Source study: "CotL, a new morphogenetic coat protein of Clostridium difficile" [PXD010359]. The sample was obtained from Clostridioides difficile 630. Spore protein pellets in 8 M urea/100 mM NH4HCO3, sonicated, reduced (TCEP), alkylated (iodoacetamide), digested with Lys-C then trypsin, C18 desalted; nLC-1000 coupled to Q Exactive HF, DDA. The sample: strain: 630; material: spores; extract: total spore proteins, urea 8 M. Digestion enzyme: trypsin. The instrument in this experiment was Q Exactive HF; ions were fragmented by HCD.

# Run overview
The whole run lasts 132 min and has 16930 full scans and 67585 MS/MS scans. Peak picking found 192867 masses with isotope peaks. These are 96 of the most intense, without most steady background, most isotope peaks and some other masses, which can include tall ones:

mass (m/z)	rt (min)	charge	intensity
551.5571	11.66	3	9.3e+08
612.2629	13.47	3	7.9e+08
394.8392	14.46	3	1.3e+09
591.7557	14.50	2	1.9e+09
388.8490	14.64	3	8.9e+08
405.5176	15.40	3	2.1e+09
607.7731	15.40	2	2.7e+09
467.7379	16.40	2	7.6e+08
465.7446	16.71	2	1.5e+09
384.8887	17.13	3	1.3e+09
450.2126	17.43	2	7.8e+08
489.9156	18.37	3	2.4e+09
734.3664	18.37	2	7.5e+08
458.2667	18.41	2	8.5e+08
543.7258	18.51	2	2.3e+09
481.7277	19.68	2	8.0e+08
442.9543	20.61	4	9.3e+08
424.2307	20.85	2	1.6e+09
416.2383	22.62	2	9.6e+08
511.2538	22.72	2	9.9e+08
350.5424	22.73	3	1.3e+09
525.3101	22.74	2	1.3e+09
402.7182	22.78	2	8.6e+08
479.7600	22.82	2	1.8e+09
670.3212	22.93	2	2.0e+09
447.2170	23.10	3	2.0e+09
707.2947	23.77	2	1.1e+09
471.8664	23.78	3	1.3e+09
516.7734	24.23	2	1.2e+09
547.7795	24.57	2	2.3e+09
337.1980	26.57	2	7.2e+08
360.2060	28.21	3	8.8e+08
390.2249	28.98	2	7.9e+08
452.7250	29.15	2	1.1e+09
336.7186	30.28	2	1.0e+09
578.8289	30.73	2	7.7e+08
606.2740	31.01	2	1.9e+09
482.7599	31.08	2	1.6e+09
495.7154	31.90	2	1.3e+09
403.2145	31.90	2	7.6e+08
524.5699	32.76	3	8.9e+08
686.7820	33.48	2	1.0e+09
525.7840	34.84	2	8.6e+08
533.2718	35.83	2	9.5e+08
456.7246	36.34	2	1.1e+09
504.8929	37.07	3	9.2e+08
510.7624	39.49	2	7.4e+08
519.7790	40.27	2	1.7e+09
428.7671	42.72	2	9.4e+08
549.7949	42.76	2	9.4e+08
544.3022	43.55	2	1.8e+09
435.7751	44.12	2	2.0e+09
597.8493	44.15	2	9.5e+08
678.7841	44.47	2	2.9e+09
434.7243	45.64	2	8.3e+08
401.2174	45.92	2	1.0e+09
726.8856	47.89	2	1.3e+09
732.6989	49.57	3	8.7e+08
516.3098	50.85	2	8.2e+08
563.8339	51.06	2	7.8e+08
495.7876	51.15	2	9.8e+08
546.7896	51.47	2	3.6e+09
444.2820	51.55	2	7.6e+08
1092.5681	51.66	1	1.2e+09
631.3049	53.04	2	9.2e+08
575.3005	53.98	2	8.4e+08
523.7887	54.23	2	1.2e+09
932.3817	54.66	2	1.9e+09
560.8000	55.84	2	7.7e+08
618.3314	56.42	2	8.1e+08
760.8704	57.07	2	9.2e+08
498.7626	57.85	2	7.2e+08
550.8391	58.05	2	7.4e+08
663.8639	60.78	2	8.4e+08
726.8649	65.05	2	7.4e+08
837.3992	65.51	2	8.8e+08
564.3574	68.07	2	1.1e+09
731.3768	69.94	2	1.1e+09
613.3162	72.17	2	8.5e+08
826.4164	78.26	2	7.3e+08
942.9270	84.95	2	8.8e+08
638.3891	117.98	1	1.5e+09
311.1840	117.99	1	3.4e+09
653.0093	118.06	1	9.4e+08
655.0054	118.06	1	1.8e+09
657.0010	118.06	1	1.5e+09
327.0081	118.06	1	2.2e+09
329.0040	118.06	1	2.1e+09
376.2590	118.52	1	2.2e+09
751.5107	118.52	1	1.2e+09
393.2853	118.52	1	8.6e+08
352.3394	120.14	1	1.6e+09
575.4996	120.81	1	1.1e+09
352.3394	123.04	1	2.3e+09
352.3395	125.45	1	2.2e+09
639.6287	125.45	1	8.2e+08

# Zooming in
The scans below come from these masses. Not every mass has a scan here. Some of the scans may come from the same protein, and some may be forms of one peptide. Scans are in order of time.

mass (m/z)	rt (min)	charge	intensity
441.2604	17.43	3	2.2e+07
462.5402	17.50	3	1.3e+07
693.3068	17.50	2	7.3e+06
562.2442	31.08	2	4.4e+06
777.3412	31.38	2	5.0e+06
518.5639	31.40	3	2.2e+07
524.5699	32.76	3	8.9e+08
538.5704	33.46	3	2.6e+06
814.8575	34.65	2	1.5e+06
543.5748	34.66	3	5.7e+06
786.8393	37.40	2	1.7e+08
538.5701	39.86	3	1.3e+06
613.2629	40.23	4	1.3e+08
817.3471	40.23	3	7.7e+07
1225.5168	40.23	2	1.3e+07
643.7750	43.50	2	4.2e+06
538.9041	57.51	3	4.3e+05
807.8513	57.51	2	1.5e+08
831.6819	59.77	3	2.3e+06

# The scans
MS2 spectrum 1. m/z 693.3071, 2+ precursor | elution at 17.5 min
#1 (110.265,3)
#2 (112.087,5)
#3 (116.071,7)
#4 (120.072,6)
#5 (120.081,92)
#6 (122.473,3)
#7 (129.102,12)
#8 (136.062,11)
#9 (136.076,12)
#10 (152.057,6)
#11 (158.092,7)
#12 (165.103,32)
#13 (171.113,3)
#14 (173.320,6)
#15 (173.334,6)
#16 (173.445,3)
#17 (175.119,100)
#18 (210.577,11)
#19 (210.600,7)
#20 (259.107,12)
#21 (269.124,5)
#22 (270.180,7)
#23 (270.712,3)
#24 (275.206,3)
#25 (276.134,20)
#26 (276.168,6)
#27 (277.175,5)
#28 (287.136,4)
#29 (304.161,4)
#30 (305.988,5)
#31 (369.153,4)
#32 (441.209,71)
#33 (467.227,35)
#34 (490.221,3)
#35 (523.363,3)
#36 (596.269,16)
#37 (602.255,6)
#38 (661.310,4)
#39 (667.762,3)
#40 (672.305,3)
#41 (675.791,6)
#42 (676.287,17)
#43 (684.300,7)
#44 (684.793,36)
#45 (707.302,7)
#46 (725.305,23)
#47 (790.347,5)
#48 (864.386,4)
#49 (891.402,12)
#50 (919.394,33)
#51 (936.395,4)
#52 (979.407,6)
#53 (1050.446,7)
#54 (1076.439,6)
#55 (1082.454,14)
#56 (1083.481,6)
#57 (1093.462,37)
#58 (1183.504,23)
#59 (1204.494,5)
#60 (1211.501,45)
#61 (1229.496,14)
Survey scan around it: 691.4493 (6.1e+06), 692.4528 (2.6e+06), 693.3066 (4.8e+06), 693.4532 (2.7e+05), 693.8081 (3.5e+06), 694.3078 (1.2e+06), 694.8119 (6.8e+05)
Putative peptide: FQNDREEYER
Estimated confidence: confident
Ions assigned: {"immonium R-NH3": 112.087, "immonium F": 120.081, "immonium Y": 136.076, "y1-NH3": 158.092, "y1": 175.119, "b2-NH3": 259.107, "b2": 276.134, "y2-NH3": 287.136, "y2": 304.161, "y6++": 441.209, "y3": 467.227, "y4": 596.269, "b5": 661.310, "p-H2O++": 684.300, "p-NH3++": 684.793, "y5-H2O": 707.302, "y5": 725.305, "b6": 790.347, "y6-NH3": 864.386, "b7": 919.394, "y7-NH3": 979.407, "b8": 1082.454, "y8-NH3": 1093.462, "a9": 1183.504, "b9": 1211.501}

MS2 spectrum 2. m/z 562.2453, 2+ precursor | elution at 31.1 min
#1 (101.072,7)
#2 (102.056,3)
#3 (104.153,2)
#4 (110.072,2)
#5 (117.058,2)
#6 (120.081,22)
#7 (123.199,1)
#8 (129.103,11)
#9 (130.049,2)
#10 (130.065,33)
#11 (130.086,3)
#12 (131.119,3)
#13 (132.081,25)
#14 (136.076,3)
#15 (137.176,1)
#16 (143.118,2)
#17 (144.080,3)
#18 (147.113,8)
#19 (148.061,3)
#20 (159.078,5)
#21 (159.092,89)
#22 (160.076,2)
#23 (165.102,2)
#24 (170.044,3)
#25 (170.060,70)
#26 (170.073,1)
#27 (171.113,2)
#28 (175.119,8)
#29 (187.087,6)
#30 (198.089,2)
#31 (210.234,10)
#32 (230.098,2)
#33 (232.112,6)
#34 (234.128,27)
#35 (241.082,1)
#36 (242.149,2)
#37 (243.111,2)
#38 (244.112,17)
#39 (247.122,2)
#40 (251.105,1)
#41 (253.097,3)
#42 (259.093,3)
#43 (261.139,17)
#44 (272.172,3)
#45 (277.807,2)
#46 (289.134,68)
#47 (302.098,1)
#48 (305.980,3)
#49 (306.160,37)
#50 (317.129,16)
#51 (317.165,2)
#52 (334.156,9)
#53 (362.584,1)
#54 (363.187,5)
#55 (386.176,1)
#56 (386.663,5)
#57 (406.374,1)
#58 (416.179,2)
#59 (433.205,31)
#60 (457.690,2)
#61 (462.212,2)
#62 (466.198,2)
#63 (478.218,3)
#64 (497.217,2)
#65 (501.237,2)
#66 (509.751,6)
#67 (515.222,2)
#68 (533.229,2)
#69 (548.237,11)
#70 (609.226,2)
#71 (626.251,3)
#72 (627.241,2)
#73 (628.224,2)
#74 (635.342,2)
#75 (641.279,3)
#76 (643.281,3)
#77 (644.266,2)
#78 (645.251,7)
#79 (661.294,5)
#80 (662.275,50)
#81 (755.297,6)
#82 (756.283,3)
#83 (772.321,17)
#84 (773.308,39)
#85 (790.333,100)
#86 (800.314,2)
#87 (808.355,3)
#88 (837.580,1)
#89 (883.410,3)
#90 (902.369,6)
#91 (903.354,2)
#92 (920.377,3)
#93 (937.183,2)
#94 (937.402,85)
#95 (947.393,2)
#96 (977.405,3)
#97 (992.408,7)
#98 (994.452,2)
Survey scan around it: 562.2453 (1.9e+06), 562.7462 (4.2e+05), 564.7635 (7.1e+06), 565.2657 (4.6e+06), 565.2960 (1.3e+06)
Putative peptide: WFQNDREE
Estimated confidence: confident
Ions assigned: {"immonium Q": 101.072, "immonium E": 102.056, "immonium F": 120.081, "y1-H2O": 130.049, "y1": 148.061, "immonium W": 159.092, "int(QN)": 243.111, "y2-H2O": 259.093, "a2": 306.160, "b2": 334.156, "int(NDR)": 386.176, "y6-H2O++": 386.663, "y3-NH3": 416.179, "y3": 433.205, "b3": 462.212, "int(NDRE)": 515.222, "y4": 548.237, "y5-H2O": 644.266, "y5-NH3": 645.251, "y5": 662.275, "y6-H2O": 772.321, "y6-NH3": 773.308, "y6": 790.333, "y7-NH3": 920.377, "y7": 937.402}

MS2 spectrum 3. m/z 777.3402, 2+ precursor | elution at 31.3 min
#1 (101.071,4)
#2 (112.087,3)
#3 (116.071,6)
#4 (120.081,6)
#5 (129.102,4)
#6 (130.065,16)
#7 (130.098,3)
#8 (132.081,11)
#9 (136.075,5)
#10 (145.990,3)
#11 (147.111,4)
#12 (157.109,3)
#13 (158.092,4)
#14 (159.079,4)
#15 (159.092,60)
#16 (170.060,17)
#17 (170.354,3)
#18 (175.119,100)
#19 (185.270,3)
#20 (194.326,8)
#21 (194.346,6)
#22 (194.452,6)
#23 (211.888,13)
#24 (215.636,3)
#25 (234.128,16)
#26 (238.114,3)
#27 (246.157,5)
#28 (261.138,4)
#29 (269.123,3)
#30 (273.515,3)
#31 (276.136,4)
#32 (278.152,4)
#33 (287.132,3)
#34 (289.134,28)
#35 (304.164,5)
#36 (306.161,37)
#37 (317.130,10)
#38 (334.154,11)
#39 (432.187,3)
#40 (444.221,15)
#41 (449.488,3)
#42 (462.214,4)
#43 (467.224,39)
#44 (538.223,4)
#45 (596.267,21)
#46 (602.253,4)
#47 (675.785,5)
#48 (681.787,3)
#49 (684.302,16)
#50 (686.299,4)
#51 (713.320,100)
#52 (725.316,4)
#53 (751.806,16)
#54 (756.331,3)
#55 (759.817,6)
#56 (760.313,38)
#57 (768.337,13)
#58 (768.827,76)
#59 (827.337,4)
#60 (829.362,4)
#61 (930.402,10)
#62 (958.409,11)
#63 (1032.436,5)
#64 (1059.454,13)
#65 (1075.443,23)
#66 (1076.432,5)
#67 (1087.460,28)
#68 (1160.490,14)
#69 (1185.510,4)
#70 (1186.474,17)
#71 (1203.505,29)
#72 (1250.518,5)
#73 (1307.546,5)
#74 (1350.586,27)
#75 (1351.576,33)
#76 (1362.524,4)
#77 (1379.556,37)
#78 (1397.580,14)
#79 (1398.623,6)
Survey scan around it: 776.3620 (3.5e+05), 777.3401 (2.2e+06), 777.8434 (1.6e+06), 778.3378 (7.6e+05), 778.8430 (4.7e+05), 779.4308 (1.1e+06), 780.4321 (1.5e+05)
Against scan 1, the neutral mass is about 168.07 Da heavier. Shared peaks include scan 1's y1, y2, y3, y4 and y5. Moved by the same mass: that scan's b5 to 829.362 (b6 here), b6 to 958.409 (b7 here), b7 to 1087.460 (b8 here), b8 to 1250.518 (b9 here), b9 to 1379.556 (b10 here).
Putative peptide: WFQND[Dehydrated]REEYER
Estimated confidence: fairly confident
Ions assigned: {"immonium Q": 101.071, "immonium R-NH3": 112.087, "immonium F": 120.081, "immonium Y": 136.075, "y1-H2O": 157.109, "y1-NH3": 158.092, "immonium W": 159.092, "y1": 175.119, "int(FQ)": 276.136, "y2-NH3": 287.132, "y2": 304.164, "a2": 306.161, "b2": 334.154, "b3": 462.214, "y3": 467.224, "y8-NH3++": 538.223, "y4": 596.267, "y9-NH3++": 602.253, "y10-NH3++": 675.785, "y10++": 684.302, "y5": 725.316, "p-H2O++": 768.337, "p-NH3++": 768.827, "b6": 829.362, "b7": 958.409, "y8-NH3": 1075.443, "b8": 1087.460, "y9-NH3": 1203.505, "b9": 1250.518, "y10-NH3": 1350.586, "a10": 1351.576, "b10-NH3": 1362.524, "b10": 1379.556}

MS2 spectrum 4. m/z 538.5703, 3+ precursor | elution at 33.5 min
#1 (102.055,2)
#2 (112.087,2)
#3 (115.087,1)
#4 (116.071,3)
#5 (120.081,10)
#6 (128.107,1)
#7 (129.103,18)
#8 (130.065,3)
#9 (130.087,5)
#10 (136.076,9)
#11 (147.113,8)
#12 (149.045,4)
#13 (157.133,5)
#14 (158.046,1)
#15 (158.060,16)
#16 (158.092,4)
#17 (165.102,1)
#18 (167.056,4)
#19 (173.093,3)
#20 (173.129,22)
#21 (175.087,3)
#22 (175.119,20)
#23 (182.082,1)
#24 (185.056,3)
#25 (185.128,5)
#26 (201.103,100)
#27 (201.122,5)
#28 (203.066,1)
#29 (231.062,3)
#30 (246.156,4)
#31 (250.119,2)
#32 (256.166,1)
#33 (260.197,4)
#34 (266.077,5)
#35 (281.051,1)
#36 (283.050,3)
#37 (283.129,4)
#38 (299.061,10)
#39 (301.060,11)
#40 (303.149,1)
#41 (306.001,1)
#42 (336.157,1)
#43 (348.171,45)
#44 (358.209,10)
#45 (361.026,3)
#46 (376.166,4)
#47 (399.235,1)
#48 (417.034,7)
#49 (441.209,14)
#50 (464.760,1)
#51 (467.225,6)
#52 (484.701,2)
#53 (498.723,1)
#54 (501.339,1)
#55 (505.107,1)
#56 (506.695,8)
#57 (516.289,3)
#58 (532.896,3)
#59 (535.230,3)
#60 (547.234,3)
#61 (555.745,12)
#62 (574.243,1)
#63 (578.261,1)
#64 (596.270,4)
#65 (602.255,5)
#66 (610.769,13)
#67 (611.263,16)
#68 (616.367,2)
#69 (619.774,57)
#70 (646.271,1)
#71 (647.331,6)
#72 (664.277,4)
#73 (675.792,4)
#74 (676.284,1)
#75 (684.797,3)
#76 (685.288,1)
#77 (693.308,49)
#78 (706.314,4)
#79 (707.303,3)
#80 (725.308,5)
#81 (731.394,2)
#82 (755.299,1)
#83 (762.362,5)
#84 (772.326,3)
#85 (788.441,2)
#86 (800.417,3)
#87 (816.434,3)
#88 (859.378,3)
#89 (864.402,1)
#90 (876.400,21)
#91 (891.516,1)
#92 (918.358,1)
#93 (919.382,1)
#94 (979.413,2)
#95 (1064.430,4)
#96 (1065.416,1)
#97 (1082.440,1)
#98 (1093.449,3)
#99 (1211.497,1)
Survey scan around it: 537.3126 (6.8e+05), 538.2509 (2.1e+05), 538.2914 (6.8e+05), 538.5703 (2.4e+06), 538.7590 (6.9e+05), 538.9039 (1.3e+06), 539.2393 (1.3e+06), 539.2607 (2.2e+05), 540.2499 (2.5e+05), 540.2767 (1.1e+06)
Compared with scan 3, this peptide measures about 60.02 Da heavier. The peaks in common include that scan's y1, y3, y4 and y5.
Putative peptide: [Acetyl]-WFQNDREEYER
Estimated confidence: fairly confident
Ions assigned: {"immonium E": 102.055, "immonium R-NH3": 112.087, "immonium F": 120.081, "immonium Y": 136.076, "y1-NH3": 158.092, "y1": 175.119, "a1": 201.103, "a2": 348.171, "b2": 376.166, "y6++": 441.209, "y3": 467.225, "y7++": 498.723, "p-NH3+++": 532.896, "y8-NH3++": 547.234, "y8++": 555.745, "b8++": 574.243, "y4-H2O": 578.261, "y4": 596.270, "y9-H2O++": 610.769, "y9-NH3++": 611.263, "y9++": 619.774, "y10-NH3++": 684.797, "y10++": 693.308, "y5-H2O": 707.303, "y5": 725.308, "y7-NH3": 979.413, "y8-NH3": 1093.449}

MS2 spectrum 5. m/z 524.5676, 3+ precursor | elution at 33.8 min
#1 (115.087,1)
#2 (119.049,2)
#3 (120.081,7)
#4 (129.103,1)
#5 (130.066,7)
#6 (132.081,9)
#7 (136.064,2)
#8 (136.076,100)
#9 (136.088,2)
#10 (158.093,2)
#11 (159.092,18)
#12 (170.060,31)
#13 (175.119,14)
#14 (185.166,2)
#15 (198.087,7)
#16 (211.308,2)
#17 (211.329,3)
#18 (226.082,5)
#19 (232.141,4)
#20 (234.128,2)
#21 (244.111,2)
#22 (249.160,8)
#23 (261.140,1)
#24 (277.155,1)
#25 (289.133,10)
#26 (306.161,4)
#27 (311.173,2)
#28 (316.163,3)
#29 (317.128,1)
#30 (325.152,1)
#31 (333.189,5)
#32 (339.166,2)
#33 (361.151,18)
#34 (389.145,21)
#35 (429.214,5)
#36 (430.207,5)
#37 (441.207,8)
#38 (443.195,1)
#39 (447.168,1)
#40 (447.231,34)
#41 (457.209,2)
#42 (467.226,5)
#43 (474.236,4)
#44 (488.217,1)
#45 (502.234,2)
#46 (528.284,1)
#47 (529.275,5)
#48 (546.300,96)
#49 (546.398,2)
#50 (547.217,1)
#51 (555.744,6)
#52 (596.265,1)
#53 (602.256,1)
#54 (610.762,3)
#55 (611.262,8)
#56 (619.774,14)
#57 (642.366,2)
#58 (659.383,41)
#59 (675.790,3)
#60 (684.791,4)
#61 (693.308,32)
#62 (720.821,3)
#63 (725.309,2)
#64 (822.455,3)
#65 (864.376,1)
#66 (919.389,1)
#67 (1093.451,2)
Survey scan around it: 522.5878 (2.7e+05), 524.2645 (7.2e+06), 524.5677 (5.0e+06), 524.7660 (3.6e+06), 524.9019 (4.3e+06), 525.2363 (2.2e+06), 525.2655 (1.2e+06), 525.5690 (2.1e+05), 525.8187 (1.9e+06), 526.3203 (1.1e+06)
Relative to scan 3, the neutral mass is about 18.02 Da heavier. Recurring here: scan 3's y1, y3, y4 and y5. Shifted by that mass, divided by the ion's charge: scan 3's y10++ to 693.308.
Putative peptide: WFQNDREEYER
Estimated confidence: confident
Ions assigned: {"immonium F": 120.081, "immonium Y": 136.076, "y1-NH3": 158.093, "immonium W": 159.092, "y1": 175.119, "a2": 306.161, "y6++": 441.207, "y3": 467.226, "y8++": 555.744, "y4": 596.265, "y9-H2O++": 610.762, "y9-NH3++": 611.262, "y9++": 619.774, "y10-NH3++": 684.791, "y10++": 693.308, "y5": 725.309, "y6-NH3": 864.376, "y8-NH3": 1093.451}

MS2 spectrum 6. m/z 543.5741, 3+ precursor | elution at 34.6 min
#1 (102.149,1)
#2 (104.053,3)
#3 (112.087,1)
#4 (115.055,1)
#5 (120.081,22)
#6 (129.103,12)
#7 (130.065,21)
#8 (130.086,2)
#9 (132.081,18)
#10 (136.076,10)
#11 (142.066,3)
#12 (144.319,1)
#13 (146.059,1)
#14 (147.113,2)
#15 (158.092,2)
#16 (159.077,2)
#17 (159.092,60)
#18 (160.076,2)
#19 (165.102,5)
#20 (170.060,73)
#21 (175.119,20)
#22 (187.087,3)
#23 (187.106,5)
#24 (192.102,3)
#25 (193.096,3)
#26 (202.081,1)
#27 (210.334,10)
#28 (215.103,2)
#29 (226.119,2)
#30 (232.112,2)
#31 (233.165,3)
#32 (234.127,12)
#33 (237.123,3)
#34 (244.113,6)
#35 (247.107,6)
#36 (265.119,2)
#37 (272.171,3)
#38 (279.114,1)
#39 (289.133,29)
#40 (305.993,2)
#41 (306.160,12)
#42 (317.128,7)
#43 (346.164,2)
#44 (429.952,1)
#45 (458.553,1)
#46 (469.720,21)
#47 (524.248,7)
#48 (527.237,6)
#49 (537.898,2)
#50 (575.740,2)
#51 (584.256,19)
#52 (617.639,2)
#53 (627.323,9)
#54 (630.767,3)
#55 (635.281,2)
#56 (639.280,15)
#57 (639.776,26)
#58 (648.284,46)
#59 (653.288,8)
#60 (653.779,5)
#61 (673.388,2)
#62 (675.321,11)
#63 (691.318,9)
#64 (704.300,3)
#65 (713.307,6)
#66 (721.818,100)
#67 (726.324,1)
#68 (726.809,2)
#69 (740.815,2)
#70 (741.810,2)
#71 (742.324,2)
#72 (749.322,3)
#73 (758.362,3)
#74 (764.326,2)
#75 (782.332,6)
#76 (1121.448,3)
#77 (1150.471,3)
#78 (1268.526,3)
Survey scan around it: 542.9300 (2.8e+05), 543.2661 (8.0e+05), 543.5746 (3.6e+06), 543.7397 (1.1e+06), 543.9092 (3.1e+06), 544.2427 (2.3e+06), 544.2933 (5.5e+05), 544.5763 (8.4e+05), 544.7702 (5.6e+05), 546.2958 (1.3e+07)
Compared with scan 5, the neutral mass is about 57.02 Da heavier. Recurring here: that scan's y1. Shifted by that mass, divided by the ion's charge: that scan's y3 to 524.248, y4 to 653.288, y5 to 782.332, y6++ to 469.720, y8++ to 584.256.
Putative peptide: WFQNDREEYE[Carbamidomethyl]R
Estimated confidence: fairly confident
Ions assigned: {"immonium R-NH3": 112.087, "immonium F": 120.081, "immonium Y": 136.076, "y1-NH3": 158.092, "immonium W": 159.092, "y1": 175.119, "a2": 306.160, "y6++": 469.720, "y3": 524.248, "y7++": 527.237, "p-NH3+++": 537.898, "y8-NH3++": 575.740, "y8++": 584.256, "y4-H2O": 635.281, "y9-H2O++": 639.280, "y9-NH3++": 639.776, "y9++": 648.284, "y4": 653.288, "y10-NH3++": 713.307, "y10++": 721.818, "y5-H2O": 764.326, "y5": 782.332, "y8-NH3": 1150.471, "b9": 1268.526}

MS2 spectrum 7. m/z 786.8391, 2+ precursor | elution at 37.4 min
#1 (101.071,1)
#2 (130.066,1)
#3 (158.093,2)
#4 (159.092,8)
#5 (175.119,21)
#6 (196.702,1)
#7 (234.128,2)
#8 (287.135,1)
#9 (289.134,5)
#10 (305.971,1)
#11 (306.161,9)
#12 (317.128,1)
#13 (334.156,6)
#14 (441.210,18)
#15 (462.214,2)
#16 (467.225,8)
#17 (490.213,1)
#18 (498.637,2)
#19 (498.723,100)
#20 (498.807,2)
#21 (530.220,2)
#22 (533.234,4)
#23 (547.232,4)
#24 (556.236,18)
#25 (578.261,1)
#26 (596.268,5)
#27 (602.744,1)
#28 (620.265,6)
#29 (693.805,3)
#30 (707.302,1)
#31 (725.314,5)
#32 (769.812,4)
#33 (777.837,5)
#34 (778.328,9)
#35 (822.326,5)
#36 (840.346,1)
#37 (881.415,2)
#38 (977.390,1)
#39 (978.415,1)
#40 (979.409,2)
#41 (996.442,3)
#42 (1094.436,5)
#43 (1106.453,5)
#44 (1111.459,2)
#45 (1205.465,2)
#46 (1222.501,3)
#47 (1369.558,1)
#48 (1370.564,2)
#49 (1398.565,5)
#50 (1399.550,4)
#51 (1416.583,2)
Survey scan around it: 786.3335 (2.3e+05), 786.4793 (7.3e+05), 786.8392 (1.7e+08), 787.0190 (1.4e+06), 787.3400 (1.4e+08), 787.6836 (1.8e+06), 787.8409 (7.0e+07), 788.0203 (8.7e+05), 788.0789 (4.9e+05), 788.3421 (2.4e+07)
Compared with scan 5, the neutral mass is about 0.98 Da heavier. The peaks in common include that scan's y1, y3, y4, y5 and y6++. Shifted by that mass, divided by the ion's charge: that scan's y8++ to 556.236, y9++ to 620.265, y10++ to 693.805.
Putative peptide: WFQN[Deamidated]DREEYER
Estimated confidence: confident
Ions assigned: {"immonium Q": 101.071, "y1-NH3": 158.093, "immonium W": 159.092, "y1": 175.119, "y2-NH3": 287.135, "a2": 306.161, "b2": 334.156, "y6++": 441.210, "b3": 462.214, "y3": 467.225, "y7-NH3++": 490.213, "y7++": 498.723, "int(DREE)": 530.220, "y8-H2O++": 547.232, "y8++": 556.236, "y4-H2O": 578.261, "y4": 596.268, "y9++": 620.265, "y10++": 693.805, "y5-H2O": 707.302, "y5": 725.314, "p-H2O++": 777.837, "p-NH3++": 778.328, "y6": 881.415, "y7-NH3": 979.409, "y7": 996.442, "y8-NH3": 1094.436, "b8": 1106.453, "y8": 1111.459, "y9-NH3": 1222.501, "y10-NH3": 1369.558, "a10": 1370.564, "b10": 1398.565}

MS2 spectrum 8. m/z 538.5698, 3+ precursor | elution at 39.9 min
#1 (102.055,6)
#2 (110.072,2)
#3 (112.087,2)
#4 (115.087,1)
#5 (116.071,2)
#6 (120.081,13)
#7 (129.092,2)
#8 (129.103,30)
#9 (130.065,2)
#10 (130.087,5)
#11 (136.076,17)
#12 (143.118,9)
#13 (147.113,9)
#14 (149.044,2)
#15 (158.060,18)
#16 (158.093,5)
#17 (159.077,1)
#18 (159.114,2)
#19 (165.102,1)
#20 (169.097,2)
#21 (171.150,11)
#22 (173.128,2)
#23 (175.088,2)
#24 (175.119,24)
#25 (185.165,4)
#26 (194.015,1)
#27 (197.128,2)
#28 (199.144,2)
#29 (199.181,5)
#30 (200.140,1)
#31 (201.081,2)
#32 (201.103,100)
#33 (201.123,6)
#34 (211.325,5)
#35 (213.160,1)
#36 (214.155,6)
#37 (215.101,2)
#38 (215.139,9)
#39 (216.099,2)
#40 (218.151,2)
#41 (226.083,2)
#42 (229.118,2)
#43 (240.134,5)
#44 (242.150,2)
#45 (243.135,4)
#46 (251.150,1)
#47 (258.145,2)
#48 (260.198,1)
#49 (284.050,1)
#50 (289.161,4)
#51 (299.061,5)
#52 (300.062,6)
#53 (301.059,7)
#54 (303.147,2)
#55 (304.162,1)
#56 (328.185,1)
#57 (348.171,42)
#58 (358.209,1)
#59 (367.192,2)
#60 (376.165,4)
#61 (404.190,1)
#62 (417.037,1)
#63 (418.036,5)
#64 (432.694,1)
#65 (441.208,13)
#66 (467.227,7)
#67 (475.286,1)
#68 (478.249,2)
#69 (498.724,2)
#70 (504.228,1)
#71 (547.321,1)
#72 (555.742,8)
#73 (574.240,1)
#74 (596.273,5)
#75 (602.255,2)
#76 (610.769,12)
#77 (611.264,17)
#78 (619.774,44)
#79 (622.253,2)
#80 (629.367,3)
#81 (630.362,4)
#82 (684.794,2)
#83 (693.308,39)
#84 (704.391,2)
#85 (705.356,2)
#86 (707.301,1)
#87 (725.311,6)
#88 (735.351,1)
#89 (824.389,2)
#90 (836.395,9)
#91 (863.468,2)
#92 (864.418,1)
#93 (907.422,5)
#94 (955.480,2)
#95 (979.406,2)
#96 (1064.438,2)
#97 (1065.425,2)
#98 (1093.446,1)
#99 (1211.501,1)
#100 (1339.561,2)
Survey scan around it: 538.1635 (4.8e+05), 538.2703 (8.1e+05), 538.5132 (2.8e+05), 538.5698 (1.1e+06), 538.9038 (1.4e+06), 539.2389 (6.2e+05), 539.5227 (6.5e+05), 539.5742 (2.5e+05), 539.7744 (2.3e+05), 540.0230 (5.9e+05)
The same precursor as scan 4, but 6 min later. Recurring here: scan 4's y3, y4, y5, y6++, y7++, y8++, y9++ and y10++.
Putative peptide: [Acetyl]-WFQNDREEYER
Estimated confidence: fairly confident
Ions assigned: {"immonium E": 102.055, "immonium R-NH3": 112.087, "immonium F": 120.081, "immonium Y": 136.076, "y1-NH3": 158.093, "y1": 175.119, "a1": 201.103, "y2": 304.162, "a2": 348.171, "b2": 376.165, "y6-NH3++": 432.694, "y6++": 441.208, "y3": 467.227, "y7++": 498.724, "b3": 504.228, "y8++": 555.742, "b8++": 574.240, "y4": 596.273, "y9-H2O++": 610.769, "y9-NH3++": 611.264, "y9++": 619.774, "y10-NH3++": 684.794, "y10++": 693.308, "y5-H2O": 707.301, "y5": 725.311, "y7-NH3": 979.406, "y8-NH3": 1093.446}

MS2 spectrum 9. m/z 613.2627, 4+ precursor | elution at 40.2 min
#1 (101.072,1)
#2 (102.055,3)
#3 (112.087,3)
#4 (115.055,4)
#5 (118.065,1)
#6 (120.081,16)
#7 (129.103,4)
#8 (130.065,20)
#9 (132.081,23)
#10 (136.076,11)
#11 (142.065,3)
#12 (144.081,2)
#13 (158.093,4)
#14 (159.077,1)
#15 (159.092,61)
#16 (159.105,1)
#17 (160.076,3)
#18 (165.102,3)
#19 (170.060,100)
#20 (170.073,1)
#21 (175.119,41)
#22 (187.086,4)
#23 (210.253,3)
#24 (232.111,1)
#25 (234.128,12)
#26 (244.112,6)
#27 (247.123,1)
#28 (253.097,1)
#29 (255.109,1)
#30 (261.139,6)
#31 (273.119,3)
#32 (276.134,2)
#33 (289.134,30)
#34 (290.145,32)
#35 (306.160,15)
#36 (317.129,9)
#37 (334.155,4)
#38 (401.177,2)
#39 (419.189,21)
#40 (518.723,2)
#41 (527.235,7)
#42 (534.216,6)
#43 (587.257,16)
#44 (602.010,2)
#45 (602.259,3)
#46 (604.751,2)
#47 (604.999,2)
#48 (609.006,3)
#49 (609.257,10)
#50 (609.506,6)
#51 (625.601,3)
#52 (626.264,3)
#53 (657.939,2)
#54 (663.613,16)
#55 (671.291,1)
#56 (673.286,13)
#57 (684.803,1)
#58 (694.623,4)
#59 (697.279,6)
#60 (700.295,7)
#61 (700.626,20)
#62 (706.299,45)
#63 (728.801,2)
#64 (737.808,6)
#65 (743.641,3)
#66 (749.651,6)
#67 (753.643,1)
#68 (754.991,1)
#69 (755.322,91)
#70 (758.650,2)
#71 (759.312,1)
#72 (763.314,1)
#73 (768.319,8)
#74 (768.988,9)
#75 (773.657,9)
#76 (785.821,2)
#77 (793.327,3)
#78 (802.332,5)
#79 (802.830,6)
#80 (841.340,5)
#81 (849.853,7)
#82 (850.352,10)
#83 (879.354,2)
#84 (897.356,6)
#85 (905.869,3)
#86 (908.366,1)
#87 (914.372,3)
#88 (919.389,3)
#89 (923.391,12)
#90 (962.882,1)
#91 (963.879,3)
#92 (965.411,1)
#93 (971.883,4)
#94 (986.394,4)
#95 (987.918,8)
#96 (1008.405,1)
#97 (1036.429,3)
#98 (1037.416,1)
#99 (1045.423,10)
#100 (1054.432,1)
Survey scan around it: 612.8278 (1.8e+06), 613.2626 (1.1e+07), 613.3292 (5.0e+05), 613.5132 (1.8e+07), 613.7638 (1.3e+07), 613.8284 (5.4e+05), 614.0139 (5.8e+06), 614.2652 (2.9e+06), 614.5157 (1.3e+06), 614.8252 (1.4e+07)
Putative peptide: WFQNDREEYEREAYDEDR
Estimated confidence: confident
Ions assigned: {"immonium Q": 101.072, "immonium E": 102.055, "immonium R-NH3": 112.087, "immonium F": 120.081, "immonium Y": 136.076, "y1-NH3": 158.093, "immonium W": 159.092, "y1": 175.119, "y2-NH3": 273.119, "int(FQ)": 276.134, "y2": 290.145, "a2": 306.160, "b2": 334.155, "y3-H2O": 401.177, "y3": 419.189, "y8-NH3++": 518.723, "y8++": 527.235, "y4": 534.216, "y13+++": 587.257, "p-NH3++++": 609.006, "y14+++": 625.601, "b9-NH3++": 626.264, "y15+++": 663.613, "y10++": 673.286, "y5": 697.279, "y16+++": 706.299, "y11-H2O++": 728.801, "y11++": 737.808, "y17+++": 755.322, "b17+++": 759.312, "y6": 768.319, "y12-H2O++": 793.327, "y12++": 802.332, "y12++ M+1": 802.830, "y7-H2O": 879.354, "y7": 897.356, "y15-NH3++": 986.394, "y8-NH3": 1036.429}

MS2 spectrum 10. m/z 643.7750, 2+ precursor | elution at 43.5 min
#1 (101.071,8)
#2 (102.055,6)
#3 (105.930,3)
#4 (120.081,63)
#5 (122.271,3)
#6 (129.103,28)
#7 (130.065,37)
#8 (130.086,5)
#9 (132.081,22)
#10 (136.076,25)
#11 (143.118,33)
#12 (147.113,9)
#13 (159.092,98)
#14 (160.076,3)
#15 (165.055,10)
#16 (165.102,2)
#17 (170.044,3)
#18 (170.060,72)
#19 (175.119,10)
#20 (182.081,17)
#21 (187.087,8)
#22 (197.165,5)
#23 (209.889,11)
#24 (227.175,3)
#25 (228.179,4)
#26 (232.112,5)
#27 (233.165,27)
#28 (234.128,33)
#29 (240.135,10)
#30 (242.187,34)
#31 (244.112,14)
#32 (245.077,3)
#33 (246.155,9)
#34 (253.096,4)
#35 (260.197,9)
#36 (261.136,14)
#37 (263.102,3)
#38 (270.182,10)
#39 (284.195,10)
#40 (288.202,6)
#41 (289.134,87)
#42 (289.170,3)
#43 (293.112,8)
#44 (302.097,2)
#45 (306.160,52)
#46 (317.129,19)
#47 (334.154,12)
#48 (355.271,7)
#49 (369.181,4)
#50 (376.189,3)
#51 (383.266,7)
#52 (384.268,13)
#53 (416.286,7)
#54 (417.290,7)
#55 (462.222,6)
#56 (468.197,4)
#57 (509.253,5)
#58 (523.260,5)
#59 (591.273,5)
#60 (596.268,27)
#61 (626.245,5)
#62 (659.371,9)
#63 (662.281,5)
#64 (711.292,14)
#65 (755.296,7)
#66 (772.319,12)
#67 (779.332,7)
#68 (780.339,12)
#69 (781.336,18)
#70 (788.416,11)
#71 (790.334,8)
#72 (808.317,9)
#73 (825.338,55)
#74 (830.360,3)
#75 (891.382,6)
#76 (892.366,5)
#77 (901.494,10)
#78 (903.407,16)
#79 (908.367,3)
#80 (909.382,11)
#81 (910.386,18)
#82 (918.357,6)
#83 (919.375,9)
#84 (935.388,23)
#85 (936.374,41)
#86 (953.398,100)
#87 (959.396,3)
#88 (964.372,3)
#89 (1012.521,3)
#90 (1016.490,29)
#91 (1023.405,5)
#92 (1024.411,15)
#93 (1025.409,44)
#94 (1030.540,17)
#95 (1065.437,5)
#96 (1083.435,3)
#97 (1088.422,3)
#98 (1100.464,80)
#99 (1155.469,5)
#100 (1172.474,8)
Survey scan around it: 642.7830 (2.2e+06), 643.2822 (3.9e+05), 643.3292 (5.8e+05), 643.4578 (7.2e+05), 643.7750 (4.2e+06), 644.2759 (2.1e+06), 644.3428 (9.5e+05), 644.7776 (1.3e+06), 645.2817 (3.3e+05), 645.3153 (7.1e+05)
Compared with scan 2, this peptide measures about 163.06 Da heavier. Shared peaks include scan 2's b2. Moved by the same mass: scan 2's y3 to 596.268 (y4 here), y4 to 711.292 (y5 here), y5 to 825.338 (y6 here), y6 to 953.398 (y7 here), y7 to 1100.464 (y8 here).
Putative peptide: WFQNDREEY
Estimated confidence: confident
Ions assigned: {"immonium Q": 101.071, "immonium E": 102.055, "immonium F": 120.081, "immonium Y": 136.076, "immonium W": 159.092, "y1": 182.081, "y2-H2O": 293.112, "a2": 306.160, "b2": 334.154, "y7-H2O++": 468.197, "y4": 596.268, "y5": 711.292, "y6-NH3": 808.317, "y6": 825.338, "b6-NH3": 830.360, "y7-H2O": 935.388, "y7-NH3": 936.374, "y7": 953.398, "b7-NH3": 959.396, "y8-NH3": 1083.435, "y8": 1100.464}

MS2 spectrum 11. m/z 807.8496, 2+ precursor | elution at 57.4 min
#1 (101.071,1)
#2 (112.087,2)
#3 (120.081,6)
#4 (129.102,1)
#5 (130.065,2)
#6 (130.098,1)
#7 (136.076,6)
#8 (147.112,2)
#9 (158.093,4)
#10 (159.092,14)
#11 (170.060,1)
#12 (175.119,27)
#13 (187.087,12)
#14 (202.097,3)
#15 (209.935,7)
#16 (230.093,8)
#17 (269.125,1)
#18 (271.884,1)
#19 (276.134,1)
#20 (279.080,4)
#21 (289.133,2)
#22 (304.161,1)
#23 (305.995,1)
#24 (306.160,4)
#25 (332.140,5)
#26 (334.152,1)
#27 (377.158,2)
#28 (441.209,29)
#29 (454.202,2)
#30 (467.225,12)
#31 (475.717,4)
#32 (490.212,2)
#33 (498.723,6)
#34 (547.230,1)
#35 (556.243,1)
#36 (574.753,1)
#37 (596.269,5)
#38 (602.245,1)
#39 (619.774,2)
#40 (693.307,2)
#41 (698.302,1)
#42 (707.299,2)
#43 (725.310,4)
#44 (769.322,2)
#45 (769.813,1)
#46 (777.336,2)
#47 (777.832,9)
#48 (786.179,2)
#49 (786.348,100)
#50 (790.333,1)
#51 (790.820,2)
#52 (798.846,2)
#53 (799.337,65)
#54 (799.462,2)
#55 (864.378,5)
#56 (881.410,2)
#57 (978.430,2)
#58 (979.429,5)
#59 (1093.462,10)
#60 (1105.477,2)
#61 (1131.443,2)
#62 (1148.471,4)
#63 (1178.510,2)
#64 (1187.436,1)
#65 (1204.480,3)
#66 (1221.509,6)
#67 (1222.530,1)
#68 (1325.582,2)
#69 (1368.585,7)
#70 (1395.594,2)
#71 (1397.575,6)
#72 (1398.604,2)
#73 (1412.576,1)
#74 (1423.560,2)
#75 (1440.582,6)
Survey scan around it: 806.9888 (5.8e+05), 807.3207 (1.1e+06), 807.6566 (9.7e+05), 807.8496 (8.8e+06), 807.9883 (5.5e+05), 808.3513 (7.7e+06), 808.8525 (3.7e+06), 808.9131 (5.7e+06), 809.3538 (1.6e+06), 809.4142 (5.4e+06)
Against scan 5, the neutral mass is about 43.00 Da heavier. The peaks in common include scan 5's y1, y3, y4, y5, y6++, y9++ and y10++.
Putative peptide: [Carbamyl]-WFQNDREEYER
Estimated confidence: fairly confident
Ions assigned: {"immonium Q": 101.071, "immonium R-NH3": 112.087, "immonium F": 120.081, "immonium Y": 136.076, "y1-NH3": 158.093, "immonium W": 159.092, "y1": 175.119, "a1": 202.097, "b1": 230.093, "int(FQ)": 276.134, "y2": 304.161, "b2": 377.158, "y6++": 441.209, "y3": 467.225, "y7-NH3++": 490.212, "y7++": 498.723, "y8-NH3++": 547.230, "y4": 596.269, "y9++": 619.774, "y10++": 693.307, "y5-H2O": 707.299, "y5": 725.310, "p-H2O++": 798.846, "p-NH3++": 799.337, "y6-NH3": 864.378, "y6": 881.410, "y7-H2O": 978.430, "y8-NH3": 1093.462, "b8-NH3": 1131.443, "b8": 1148.471, "y9-NH3": 1221.509, "y10-NH3": 1368.585, "b10-NH3": 1423.560, "b10": 1440.582}

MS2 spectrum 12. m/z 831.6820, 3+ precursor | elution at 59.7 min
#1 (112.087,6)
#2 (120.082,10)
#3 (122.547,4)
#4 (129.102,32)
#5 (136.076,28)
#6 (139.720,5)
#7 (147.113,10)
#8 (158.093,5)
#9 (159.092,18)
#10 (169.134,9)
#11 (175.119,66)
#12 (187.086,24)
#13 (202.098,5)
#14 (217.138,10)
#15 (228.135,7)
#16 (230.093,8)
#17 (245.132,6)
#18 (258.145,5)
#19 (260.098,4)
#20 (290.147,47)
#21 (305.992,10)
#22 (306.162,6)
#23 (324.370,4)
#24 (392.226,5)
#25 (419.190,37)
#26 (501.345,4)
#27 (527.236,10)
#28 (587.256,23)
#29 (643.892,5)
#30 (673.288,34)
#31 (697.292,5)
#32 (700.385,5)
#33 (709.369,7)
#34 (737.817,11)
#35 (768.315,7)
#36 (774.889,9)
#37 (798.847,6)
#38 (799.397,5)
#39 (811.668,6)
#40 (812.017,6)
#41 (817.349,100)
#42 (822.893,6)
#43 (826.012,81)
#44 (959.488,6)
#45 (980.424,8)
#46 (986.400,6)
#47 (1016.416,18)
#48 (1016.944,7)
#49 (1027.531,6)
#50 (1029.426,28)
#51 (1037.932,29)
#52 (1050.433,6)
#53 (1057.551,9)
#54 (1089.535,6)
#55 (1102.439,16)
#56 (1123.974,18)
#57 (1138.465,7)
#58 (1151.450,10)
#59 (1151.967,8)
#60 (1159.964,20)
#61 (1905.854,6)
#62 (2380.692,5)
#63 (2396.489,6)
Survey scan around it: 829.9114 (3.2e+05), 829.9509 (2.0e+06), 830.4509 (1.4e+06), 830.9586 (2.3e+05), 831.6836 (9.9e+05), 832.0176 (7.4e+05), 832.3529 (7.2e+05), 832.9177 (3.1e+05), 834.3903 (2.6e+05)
Putative peptide: no peptide assigned

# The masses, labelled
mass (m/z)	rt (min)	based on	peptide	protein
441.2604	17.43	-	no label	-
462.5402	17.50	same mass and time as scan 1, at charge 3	FQNDREEYER	Uncharacterized protein (Q186D6)
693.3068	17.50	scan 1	FQNDREEYER	Uncharacterized protein (Q186D6)
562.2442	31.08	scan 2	WFQNDREE	Uncharacterized protein (Q186D6)
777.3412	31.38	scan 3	WFQND[Dehydrated]REEYER	Uncharacterized protein (Q186D6)
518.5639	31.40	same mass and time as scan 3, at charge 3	WFQND[Dehydrated]REEYER	Uncharacterized protein (Q186D6)
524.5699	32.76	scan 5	WFQNDREEYER	Uncharacterized protein (Q186D6)
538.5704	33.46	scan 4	[Acetyl]-WFQNDREEYER	Uncharacterized protein (Q186D6)
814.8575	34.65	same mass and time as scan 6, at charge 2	WFQNDREEYE[Carbamidomethyl]R	Uncharacterized protein (Q186D6)
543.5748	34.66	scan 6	WFQNDREEYE[Carbamidomethyl]R	Uncharacterized protein (Q186D6)
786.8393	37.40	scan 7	WFQN[Deamidated]DREEYER	Uncharacterized protein (Q186D6)
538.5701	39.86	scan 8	[Acetyl]-WFQNDREEYER	Uncharacterized protein (Q186D6)
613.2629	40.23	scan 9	WFQNDREEYEREAYDEDR	Uncharacterized protein (Q186D6)
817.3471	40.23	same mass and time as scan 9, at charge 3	WFQNDREEYEREAYDEDR	Uncharacterized protein (Q186D6)
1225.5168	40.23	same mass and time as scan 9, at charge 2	WFQNDREEYEREAYDEDR	Uncharacterized protein (Q186D6)
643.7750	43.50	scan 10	WFQNDREEY	Uncharacterized protein (Q186D6)
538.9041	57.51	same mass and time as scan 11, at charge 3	[Carbamyl]-WFQNDREEYER	Uncharacterized protein (Q186D6)
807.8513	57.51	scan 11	[Carbamyl]-WFQNDREEYER	Uncharacterized protein (Q186D6)
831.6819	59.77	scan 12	no label	-

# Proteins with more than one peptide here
- Scans 1, 2, 3, 4, 5, 6, 7, 8, 9, 10 and 11: 5 peptides of Uncharacterized protein (CD630_15810, Q186D6). These scans cover residues 21-38 of its 160 residues.